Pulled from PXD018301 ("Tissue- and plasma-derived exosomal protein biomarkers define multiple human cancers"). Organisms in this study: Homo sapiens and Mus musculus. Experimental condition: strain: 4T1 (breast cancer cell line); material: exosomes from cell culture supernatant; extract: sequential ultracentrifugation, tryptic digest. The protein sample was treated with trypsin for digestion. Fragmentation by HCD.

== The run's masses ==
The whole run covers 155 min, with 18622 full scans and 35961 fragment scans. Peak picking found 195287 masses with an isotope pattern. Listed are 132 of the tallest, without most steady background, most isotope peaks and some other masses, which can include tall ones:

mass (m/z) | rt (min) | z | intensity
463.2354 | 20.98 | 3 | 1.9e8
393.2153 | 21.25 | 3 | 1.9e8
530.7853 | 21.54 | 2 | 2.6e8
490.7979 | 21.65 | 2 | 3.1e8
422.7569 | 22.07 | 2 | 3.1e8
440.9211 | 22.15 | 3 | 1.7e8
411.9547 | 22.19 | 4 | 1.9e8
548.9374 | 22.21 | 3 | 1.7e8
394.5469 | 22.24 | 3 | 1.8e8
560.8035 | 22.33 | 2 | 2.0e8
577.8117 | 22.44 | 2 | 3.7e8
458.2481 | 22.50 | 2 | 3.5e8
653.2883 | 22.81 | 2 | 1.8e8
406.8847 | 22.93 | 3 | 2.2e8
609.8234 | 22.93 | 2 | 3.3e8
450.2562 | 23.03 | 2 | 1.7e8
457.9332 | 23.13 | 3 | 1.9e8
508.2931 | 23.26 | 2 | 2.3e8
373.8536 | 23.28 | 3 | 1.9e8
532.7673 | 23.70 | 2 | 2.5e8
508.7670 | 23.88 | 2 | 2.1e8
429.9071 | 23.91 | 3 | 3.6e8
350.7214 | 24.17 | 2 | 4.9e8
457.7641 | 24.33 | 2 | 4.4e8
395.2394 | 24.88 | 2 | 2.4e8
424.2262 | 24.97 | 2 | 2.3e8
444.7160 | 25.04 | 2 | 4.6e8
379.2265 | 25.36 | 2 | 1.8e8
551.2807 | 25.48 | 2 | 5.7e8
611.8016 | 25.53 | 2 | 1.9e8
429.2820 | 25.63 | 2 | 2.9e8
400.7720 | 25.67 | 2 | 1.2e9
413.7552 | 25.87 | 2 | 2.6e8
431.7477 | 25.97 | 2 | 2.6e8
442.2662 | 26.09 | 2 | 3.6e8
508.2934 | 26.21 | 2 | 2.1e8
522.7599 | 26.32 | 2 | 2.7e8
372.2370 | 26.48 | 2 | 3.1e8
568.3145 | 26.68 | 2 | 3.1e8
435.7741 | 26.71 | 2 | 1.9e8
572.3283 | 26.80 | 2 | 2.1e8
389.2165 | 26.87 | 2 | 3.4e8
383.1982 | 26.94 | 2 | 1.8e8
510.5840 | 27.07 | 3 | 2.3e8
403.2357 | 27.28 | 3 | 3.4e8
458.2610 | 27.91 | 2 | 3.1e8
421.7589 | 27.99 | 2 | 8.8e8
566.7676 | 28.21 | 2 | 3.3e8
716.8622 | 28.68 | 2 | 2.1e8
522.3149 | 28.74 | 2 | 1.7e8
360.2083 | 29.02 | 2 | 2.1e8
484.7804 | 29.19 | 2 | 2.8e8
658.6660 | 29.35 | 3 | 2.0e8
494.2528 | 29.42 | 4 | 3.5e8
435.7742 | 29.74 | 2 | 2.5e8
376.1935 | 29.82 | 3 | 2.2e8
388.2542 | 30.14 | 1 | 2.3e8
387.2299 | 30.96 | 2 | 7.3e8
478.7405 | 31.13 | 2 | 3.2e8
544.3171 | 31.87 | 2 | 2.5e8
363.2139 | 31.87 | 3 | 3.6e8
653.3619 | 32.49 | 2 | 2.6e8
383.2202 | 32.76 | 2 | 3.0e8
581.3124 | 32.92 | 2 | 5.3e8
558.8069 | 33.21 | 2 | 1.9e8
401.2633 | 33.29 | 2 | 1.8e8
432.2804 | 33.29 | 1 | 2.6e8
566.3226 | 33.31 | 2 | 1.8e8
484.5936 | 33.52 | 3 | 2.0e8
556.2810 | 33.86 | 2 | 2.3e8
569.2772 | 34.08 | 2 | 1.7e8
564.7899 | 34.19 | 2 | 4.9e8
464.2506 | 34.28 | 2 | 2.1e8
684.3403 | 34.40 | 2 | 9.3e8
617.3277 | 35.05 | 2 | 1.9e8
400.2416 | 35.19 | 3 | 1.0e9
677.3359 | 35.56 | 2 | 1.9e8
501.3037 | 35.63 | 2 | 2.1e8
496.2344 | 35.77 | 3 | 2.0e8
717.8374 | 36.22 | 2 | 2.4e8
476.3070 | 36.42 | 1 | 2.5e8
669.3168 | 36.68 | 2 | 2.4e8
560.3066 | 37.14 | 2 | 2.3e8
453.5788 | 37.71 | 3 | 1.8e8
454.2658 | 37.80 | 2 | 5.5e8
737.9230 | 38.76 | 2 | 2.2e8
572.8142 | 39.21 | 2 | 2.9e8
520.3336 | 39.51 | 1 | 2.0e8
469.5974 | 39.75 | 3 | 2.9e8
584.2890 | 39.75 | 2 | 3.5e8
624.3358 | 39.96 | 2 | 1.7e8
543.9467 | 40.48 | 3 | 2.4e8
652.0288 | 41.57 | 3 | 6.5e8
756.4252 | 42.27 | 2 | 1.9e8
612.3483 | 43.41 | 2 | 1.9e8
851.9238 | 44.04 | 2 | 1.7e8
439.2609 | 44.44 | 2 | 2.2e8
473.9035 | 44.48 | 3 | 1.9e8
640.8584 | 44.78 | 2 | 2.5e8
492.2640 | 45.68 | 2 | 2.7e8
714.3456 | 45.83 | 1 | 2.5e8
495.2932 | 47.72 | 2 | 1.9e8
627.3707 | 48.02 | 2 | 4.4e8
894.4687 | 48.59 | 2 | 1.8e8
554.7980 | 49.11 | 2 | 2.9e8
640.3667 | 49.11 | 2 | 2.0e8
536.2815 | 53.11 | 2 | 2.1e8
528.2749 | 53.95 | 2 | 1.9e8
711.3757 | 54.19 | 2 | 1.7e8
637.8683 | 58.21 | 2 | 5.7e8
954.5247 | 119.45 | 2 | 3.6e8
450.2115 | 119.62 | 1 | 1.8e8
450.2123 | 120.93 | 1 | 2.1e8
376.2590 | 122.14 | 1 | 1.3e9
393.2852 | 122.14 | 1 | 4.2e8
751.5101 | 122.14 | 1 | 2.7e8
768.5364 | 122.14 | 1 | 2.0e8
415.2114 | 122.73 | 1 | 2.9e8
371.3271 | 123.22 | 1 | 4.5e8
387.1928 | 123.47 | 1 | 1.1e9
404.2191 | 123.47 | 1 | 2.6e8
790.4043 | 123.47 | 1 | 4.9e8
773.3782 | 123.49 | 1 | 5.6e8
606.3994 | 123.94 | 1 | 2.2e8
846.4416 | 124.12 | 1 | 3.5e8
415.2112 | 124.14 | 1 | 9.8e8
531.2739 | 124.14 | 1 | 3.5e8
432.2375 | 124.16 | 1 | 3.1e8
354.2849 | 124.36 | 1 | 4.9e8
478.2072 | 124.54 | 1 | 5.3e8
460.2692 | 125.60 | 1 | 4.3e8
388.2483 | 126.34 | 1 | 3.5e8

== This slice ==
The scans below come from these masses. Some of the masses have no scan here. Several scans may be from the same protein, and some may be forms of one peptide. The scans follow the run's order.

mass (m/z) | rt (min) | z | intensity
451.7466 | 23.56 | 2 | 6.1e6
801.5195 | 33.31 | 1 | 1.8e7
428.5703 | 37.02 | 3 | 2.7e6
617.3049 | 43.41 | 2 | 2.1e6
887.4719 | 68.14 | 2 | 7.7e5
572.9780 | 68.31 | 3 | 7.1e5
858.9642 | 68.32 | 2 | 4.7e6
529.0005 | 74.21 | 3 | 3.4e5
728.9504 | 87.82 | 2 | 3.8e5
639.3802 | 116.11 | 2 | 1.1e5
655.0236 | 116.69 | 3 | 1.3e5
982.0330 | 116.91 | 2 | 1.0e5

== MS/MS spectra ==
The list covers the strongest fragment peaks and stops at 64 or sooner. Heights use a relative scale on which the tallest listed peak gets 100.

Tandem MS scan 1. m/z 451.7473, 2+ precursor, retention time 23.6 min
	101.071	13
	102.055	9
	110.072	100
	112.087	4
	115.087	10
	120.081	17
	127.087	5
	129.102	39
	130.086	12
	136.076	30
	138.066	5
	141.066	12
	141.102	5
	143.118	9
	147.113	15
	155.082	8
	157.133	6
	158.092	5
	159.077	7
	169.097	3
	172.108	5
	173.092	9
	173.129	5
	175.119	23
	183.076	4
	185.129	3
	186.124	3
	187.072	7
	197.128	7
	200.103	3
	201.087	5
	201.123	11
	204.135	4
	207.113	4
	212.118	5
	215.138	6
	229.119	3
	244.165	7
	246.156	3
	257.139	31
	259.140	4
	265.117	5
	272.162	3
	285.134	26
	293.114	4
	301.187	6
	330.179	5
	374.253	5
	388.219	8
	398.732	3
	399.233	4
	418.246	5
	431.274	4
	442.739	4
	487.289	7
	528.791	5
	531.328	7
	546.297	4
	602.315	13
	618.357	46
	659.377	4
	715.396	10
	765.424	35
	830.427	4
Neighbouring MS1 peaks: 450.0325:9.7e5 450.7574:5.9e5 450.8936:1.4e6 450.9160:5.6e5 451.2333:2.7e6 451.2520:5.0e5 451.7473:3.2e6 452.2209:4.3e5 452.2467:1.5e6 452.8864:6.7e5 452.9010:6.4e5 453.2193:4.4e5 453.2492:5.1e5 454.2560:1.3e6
Explained peaks: 175.119 -> y1 +R, 418.246 -> y4 +AAT, 531.328 -> y5 +L, 618.357 -> y6 +S, 765.424 -> y7 +F, 285.134 -> b2 +HF, 158.092 -> y1-NH3, 259.140 -> y2-NH3, 330.179 -> y3-NH3, 257.139 -> a2, 442.739 -> precursor-H2O^2, 155.082 -> int AT-H2O, 157.133 -> int LA-CO, 173.092 -> int AT, 173.129 -> int SL-CO, 185.129 -> int LA, 201.123 -> int SL, 272.162 -> int SLA, 110.072 -> immonium H, 112.087 -> immonium R-NH3, 120.081 -> immonium F
Sequences that fit:
1. HFSLAATR - 99%
Source protein: Tropomodulin-3 (Tmod3, Q9JHJ0)

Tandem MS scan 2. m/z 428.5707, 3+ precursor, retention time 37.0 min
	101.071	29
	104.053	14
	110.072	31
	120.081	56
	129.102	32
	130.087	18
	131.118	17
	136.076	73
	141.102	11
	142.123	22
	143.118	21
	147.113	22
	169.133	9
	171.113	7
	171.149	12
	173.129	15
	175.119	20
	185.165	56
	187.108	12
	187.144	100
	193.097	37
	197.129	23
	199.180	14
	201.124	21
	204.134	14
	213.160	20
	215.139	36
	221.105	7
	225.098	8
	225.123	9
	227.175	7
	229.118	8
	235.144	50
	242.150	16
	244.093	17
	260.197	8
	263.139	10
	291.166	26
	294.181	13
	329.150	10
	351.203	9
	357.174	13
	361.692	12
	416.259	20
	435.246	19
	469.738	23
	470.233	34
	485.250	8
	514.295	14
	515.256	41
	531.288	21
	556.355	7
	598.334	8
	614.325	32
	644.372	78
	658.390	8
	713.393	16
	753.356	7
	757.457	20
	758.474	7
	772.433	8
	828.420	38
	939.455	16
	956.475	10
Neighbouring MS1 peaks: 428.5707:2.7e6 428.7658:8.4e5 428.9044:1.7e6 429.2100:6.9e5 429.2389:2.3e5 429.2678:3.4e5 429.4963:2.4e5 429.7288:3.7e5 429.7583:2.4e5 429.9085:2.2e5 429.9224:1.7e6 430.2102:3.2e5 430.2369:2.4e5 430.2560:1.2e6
Explained peaks: 147.113 -> y1 +K, 515.256 -> y4 +SH[Carbamidomethyl]S, 614.325 -> y5 +V, 713.393 -> y6 +V, 828.420 -> y7 +D, 956.475 -> y8 +Q, 215.139 -> b2 +IT, 129.102 -> y1-H2O, 130.087 -> y1-NH3, 939.455 -> y8-NH3, 469.738 -> y8-H2O^2, 470.233 -> y8-NH3^2, 197.129 -> b2-H2O, 187.144 -> a2, 357.174 -> int LQD, 101.071 -> immonium Q, 110.072 -> immonium H
Sequences that fit:
1. ITLQDVVSH[Carbamidomethyl]SK - 35%
2. ITLQDVVSHSK[Carbamidomethyl] - 15%
3. anything else - 50%
The fragments leave the site open.
Source protein: Ras GTPase-activating-like protein IQGAP1 (Iqgap1, Q9JKF1), if the peptide is right

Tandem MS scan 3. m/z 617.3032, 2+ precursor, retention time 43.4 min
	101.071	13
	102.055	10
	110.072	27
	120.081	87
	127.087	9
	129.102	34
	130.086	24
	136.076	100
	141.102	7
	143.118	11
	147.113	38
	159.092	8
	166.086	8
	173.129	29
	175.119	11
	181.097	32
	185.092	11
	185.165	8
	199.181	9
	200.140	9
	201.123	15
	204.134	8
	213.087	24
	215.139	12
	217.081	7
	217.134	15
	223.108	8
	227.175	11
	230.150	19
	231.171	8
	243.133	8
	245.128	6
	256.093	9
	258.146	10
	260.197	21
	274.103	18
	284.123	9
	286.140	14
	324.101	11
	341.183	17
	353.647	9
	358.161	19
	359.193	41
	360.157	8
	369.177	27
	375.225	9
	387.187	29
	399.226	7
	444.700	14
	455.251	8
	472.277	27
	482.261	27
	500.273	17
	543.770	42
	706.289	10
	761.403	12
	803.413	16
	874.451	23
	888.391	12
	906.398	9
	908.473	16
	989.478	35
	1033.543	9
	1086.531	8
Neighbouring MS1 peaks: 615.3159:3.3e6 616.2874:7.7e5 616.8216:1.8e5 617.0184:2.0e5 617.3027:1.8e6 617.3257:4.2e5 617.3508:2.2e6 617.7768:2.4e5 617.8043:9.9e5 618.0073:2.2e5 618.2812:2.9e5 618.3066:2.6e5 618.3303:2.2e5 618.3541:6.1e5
Explained peaks: 147.113 -> y1 +K, 260.197 -> y2 +L, 803.413 -> y7, 874.451 -> y8 +A, 989.478 -> y9 +D, 1086.531 -> y10 +P, 543.770 -> y10^2, 245.128 -> b2 +FP, 360.157 -> b3 +D, 129.102 -> y1-H2O, 130.086 -> y1-NH3, 217.134 -> a2, 284.123 -> int PDA, 358.161 -> int DEL, 102.055 -> immonium E, 120.081 -> immonium F
Sequences that fit:
1. FPDAGEDELLK - 99%
Source protein: Ras GTPase-activating-like protein IQGAP1 (Iqgap1, Q9JKF1)

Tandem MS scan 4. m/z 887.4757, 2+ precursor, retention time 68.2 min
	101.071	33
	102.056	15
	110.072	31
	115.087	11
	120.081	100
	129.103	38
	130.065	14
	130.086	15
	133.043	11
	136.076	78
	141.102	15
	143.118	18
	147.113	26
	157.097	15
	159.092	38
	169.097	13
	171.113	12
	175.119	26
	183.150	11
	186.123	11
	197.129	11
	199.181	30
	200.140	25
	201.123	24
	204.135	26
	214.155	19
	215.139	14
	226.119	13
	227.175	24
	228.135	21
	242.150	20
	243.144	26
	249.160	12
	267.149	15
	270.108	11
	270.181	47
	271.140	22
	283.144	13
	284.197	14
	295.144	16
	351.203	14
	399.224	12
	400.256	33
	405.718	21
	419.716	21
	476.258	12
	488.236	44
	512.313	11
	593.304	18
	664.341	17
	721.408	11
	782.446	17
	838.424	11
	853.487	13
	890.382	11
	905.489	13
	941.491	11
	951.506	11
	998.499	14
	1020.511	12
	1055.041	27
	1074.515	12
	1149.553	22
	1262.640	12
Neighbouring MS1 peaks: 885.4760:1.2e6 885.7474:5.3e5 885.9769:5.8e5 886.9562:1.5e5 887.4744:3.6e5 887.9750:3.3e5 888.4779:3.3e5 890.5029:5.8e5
Explained peaks: no assignments
Sequences that fit: unidentified

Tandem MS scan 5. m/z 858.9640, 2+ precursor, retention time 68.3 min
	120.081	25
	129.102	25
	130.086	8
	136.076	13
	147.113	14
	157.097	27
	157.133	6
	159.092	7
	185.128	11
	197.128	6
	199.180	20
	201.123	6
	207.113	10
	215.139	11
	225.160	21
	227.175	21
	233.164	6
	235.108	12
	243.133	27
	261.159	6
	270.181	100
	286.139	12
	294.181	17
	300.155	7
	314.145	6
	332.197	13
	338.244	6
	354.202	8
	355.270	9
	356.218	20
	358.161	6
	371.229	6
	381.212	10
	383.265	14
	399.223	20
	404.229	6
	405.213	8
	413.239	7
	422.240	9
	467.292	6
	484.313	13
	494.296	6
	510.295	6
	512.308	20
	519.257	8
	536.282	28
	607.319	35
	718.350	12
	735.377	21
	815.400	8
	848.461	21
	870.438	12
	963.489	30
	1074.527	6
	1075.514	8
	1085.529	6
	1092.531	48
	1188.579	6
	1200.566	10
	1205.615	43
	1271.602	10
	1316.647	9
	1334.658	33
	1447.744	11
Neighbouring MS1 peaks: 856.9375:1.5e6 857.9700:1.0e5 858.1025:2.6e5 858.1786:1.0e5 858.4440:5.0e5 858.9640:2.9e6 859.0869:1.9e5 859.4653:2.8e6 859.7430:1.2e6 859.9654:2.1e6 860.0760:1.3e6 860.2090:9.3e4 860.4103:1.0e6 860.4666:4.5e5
Explained peaks: 147.113 -> y1 +K, 294.181 -> y2 +F, 422.240 -> y3 +Q, 536.282 -> y4 +N, 607.319 -> y5 +A, 735.377 -> y6 +Q, 848.461 -> y7 +L, 963.489 -> y8 +D, 1092.531 -> y9 +E, 1205.615 -> y10 +I, 1334.658 -> y11 +E, 1447.744 -> y12 +L, 157.097 -> b2 +GV, 270.181 -> b3 +L, 383.265 -> b4 +L, 512.308 -> b5 +E, 130.086 -> y1-NH3, 404.229 -> y3-H2O, 405.213 -> y3-NH3, 519.257 -> y4-NH3, 718.350 -> y6-NH3, 1074.527 -> y9-H2O, 1075.514 -> y9-NH3, 1188.579 -> y10-NH3, 1316.647 -> y11-H2O, 494.296 -> b5-H2O, 129.102 -> a2, 355.270 -> a4, 484.313 -> a5, 199.180 -> int LL-CO, 215.139 -> int LE-CO, 227.175 -> int LL, 243.133 -> int LE, 314.145 -> int QAN, 356.218 -> int LLE, 358.161 -> int IED, 120.081 -> immonium F
Sequences that fit:
1. GVLLEIEDLQANQFK - 99%
Source protein: Ras GTPase-activating-like protein IQGAP1 (Iqgap1, Q9JKF1)

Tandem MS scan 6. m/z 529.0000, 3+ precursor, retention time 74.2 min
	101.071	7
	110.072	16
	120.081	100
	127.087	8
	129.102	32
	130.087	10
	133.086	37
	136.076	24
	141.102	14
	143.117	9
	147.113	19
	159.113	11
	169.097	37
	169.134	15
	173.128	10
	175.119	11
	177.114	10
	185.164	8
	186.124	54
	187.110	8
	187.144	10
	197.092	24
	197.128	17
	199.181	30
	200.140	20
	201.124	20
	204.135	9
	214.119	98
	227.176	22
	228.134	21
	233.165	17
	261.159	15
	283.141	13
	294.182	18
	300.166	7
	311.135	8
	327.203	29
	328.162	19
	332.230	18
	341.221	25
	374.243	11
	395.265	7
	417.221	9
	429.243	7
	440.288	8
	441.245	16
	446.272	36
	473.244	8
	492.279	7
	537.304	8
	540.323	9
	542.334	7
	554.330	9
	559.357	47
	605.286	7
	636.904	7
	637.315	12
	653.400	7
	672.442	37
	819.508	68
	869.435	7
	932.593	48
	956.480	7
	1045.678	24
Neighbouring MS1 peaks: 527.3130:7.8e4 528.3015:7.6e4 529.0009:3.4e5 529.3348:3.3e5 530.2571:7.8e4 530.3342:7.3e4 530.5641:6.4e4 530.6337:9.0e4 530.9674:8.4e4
Explained peaks: 147.113 -> y1 +K, 332.230 -> y2 +K[Carbamidomethyl], 446.272 -> y3 +N, 559.357 -> y4 +L, 672.442 -> y5 +L, 819.508 -> y6 +F, 932.593 -> y7 +I, 1045.678 -> y8 +L, 636.904 -> y10^2 +NL, 214.119 -> b2 +VN, 653.400 -> b6, 129.102 -> y1-H2O, 130.087 -> y1-NH3, 429.243 -> y3-NH3, 542.334 -> y4-NH3, 197.092 -> b2-NH3, 186.124 -> a2, 199.181 -> int LL-CO, 200.140 -> int NL-CO, 227.176 -> int LL, 228.134 -> int NL, 233.165 -> int IF-CO, 261.159 -> int IF, 300.166 -> int NK[Carbamidomethyl], 327.203 -> int VNL, 328.162 -> int NVN, 341.221 -> int NLL, 374.243 -> int LIF, 440.288 -> int VNLL, 441.245 -> int NVNL, 120.081 -> immonium F
Sequences that fit:
1. VNVNLLIFLLNK[Carbamidomethyl]K - 70%
2. anything else - 30%
Source protein: Ras GTPase-activating-like protein IQGAP1 (Iqgap1, Q9JKF1) (or a close relative), if the peptide is right

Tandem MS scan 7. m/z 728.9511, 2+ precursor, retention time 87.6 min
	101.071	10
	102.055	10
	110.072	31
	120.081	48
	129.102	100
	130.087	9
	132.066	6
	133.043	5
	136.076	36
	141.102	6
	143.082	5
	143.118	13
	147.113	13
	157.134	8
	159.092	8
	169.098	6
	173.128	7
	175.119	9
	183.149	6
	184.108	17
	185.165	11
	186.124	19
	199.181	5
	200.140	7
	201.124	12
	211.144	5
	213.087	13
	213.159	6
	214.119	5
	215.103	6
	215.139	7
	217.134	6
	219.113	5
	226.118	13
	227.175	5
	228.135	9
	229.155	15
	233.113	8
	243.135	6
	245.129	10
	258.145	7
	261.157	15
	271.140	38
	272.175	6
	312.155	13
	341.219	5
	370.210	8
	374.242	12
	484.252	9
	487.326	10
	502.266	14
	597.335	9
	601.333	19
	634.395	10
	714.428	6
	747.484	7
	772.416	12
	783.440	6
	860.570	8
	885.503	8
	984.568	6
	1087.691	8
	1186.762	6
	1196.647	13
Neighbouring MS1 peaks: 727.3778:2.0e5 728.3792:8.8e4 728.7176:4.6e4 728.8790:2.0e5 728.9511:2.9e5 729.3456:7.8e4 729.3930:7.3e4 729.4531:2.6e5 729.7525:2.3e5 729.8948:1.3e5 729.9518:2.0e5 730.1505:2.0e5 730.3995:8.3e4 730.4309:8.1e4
Explained peaks: 147.113 -> y1 +K, 261.157 -> y2 +N, 374.242 -> y3 +L, 487.326 -> y4 +L, 634.395 -> y5 +F, 747.484 -> y6 +I, 860.570 -> y7 +L, 1087.691 -> y9 +NL, 1186.762 -> y10 +V, 271.140 -> b2 +[Carbamidomethyl]-VN, 370.210 -> b3 +V, 484.252 -> b4 +N, 597.335 -> b5 +L, 130.087 -> y1-NH3, 129.102 -> a1, 341.219 -> int NLL, 120.081 -> immonium F
Sequences that fit:
1. [Carbamidomethyl]-VNVNLLIFLLNK - 70%
2. anything else - 30%
Source protein: Ras GTPase-activating-like protein IQGAP1 (Iqgap1, Q9JKF1) (or a close relative), if the peptide is right

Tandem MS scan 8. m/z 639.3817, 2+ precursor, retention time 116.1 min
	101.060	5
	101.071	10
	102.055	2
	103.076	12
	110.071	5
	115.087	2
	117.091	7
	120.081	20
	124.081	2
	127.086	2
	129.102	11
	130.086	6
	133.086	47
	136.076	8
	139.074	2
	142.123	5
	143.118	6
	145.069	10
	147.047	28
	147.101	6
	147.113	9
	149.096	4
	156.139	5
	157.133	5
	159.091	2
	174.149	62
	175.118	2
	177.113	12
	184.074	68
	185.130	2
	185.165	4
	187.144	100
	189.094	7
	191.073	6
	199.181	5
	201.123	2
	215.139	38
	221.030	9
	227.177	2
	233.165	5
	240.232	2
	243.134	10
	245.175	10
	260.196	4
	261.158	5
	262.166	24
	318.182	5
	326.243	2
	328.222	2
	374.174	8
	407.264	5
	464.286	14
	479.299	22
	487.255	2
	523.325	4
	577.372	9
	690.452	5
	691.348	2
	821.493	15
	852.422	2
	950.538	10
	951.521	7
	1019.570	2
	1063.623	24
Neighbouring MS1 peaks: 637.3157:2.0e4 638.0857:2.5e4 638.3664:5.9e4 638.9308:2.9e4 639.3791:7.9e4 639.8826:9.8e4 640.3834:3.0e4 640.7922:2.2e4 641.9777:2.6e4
Explained peaks: 147.113 -> y1 +K, 260.196 -> y2 +L, 407.264 -> y3 +F, 464.286 -> y4 +G, 577.372 -> y5 +L, 690.452 -> y6 +L, 821.493 -> y7 +M, 950.538 -> y8 +E, 1063.623 -> y9 +L, 215.139 -> b2 +TI, 328.222 -> b3 +L, 129.102 -> y1-H2O, 130.086 -> y1-NH3, 187.144 -> a2, 318.182 -> int LGF, 374.174 -> int LEM, 487.255 -> int ILEM, 102.055 -> immonium E, 120.081 -> immonium F
Sequences that fit:
1. TILEMLLGFLK - 50%
2. TILEMILGFLK - 50%
Leucine and isoleucine cannot be told apart here.
Source protein: MMS19 nucleotide excision repair protein homolog (Mms19, Q9D071)

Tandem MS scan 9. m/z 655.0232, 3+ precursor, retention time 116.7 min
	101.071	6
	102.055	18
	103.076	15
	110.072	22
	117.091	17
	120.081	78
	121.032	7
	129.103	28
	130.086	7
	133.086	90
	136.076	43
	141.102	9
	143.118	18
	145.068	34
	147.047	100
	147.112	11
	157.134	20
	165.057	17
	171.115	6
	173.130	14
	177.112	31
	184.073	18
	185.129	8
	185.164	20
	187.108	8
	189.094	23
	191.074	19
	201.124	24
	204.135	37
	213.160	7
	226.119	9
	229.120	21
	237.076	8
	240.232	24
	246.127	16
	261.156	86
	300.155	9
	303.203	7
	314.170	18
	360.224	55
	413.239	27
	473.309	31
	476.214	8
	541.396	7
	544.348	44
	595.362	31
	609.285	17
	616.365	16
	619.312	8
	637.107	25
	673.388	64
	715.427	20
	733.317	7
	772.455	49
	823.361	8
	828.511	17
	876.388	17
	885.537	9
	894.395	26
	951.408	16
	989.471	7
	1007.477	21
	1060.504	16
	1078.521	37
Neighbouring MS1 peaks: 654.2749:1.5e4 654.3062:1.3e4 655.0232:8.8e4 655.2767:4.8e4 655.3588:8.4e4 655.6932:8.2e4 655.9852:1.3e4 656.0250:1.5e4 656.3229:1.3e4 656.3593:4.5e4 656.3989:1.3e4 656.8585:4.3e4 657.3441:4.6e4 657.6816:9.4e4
Explained peaks: no assignments
Sequences that fit: no peptide assigned

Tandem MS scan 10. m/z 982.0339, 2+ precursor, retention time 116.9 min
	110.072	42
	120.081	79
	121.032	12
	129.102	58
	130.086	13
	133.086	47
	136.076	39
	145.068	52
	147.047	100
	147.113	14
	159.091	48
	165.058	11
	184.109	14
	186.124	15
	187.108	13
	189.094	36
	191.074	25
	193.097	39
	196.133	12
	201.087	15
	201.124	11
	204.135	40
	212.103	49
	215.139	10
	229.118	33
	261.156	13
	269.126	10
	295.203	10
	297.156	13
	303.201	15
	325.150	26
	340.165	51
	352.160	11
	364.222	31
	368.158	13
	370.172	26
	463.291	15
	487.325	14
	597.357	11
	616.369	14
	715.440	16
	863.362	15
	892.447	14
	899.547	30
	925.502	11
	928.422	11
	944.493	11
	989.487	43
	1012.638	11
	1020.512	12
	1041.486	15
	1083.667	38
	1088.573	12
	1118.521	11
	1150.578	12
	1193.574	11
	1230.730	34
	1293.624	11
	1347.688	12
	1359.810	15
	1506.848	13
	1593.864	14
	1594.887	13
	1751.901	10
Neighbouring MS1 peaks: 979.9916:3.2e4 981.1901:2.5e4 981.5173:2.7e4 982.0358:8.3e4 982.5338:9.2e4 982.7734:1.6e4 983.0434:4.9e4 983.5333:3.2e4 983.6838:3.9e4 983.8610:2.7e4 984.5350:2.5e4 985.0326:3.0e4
Explained peaks: 147.113 -> y1 +K, 204.135 -> y2 +G, 303.201 -> y3 +V, 487.325 -> y5 +AL, 616.369 -> y6 +E, 715.440 -> y7 +V, 899.547 -> y9 +AI, 1012.638 -> y10 +L, 1083.667 -> y11 +A, 1230.730 -> y12 +F, 1359.810 -> y13 +E, 1506.848 -> y14 +F, 1593.864 -> y15 +S, 212.103 -> b2 +[Carbamidomethyl]-GP, 269.126 -> b3 +G, 370.172 -> b4 +T, 1347.688 -> b13, 129.102 -> y1-H2O, 130.086 -> y1-NH3, 186.124 -> y2-H2O, 187.108 -> y2-NH3, 352.160 -> b4-H2O, 184.109 -> a2, 120.081 -> immonium F
Sequences that fit:
1. [Carbamidomethyl]-GPGTSFEFALAIVEALVGK - 70%
2. anything else - 30%
Source protein: Parkinson disease protein 7 homolog (Park7, Q99LX0), if the peptide is right

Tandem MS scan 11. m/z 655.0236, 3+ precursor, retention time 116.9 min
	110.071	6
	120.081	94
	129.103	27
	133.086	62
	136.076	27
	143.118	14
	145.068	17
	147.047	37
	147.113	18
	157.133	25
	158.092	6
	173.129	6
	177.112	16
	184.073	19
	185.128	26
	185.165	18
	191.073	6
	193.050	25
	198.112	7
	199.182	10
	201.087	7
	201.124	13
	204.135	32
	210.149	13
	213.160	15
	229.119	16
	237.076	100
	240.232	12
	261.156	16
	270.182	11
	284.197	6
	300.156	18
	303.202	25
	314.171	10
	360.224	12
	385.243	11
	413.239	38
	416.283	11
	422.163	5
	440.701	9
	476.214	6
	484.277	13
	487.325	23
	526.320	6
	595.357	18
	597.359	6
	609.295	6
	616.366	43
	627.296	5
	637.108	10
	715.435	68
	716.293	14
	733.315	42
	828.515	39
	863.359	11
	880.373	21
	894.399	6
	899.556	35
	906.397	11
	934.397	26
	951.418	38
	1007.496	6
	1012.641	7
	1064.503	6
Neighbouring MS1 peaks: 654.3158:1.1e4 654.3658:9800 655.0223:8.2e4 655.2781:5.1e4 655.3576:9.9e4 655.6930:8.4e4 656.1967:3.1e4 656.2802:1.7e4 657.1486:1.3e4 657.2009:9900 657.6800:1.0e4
Explained peaks: 147.113 -> y1 +K, 204.135 -> y2 +G, 303.202 -> y3 +V, 416.283 -> y4 +L, 487.325 -> y5 +A, 616.366 -> y6 +E, 715.435 -> y7 +V, 828.515 -> y8 +I, 899.556 -> y9 +A, 1012.641 -> y10 +L, 733.315 -> b7, 880.373 -> b8 +F, 951.418 -> b9 +A, 1064.503 -> b10 +L, 129.103 -> y1-H2O, 270.182 -> int LVG, 284.197 -> int AIV, 300.156 -> int VEA, 314.171 -> int EAL, 413.239 -> int AIVE, 120.081 -> immonium F
Sequences that fit:
1. [Carbamidomethyl]-GPGTSFEFALAIVEALVGK - 35%
2. GPGTSFE[Carbamidomethyl]FALAIVEALVGK - 20%
3. anything else - 45%
The fragments leave the site open.
Source protein: Parkinson disease protein 7 homolog (Park7, Q99LX0), if the peptide is right

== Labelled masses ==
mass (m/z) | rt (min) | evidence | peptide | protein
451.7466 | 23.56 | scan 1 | HFSLAATR | Tmod3
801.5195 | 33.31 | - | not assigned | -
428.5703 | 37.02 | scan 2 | ITLQDVVSH[Carbamidomethyl]SK (only a guess) | Iqgap1, if the peptide is right
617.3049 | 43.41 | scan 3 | FPDAGEDELLK | Iqgap1
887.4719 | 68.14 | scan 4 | not assigned | -
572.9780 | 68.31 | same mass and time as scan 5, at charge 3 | GVLLEIEDLQANQFK | Iqgap1
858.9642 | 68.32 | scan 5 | GVLLEIEDLQANQFK | Iqgap1
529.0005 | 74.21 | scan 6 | VNVNLLIFLLNK[Carbamidomethyl]K (uncertain) | Iqgap1 (or a close relative), if the peptide is right
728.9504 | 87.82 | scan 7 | [Carbamidomethyl]-VNVNLLIFLLNK (uncertain) | Iqgap1 (or a close relative), if the peptide is right
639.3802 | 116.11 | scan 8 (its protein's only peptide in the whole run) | TILEMLLGFLK (I or L uncertain) | Mms19 (rests on one peptide)
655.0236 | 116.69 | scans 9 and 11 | [Carbamidomethyl]-GPGTSFEFALAIVEALVGK (only a guess) | Park7, if the peptide is right
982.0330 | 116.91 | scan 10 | [Carbamidomethyl]-GPGTSFEFALAIVEALVGK (uncertain) | Park7, if the peptide is right

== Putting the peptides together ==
- Scans 3 and 5: 2 peptides of Ras GTPase-activating-like protein IQGAP1 (Iqgap1, Q9JKF1). These scans cover residues 1175-1185 and 1572-1586 of its 1657 residues. Scans 2, 6 and 7 may belong here too.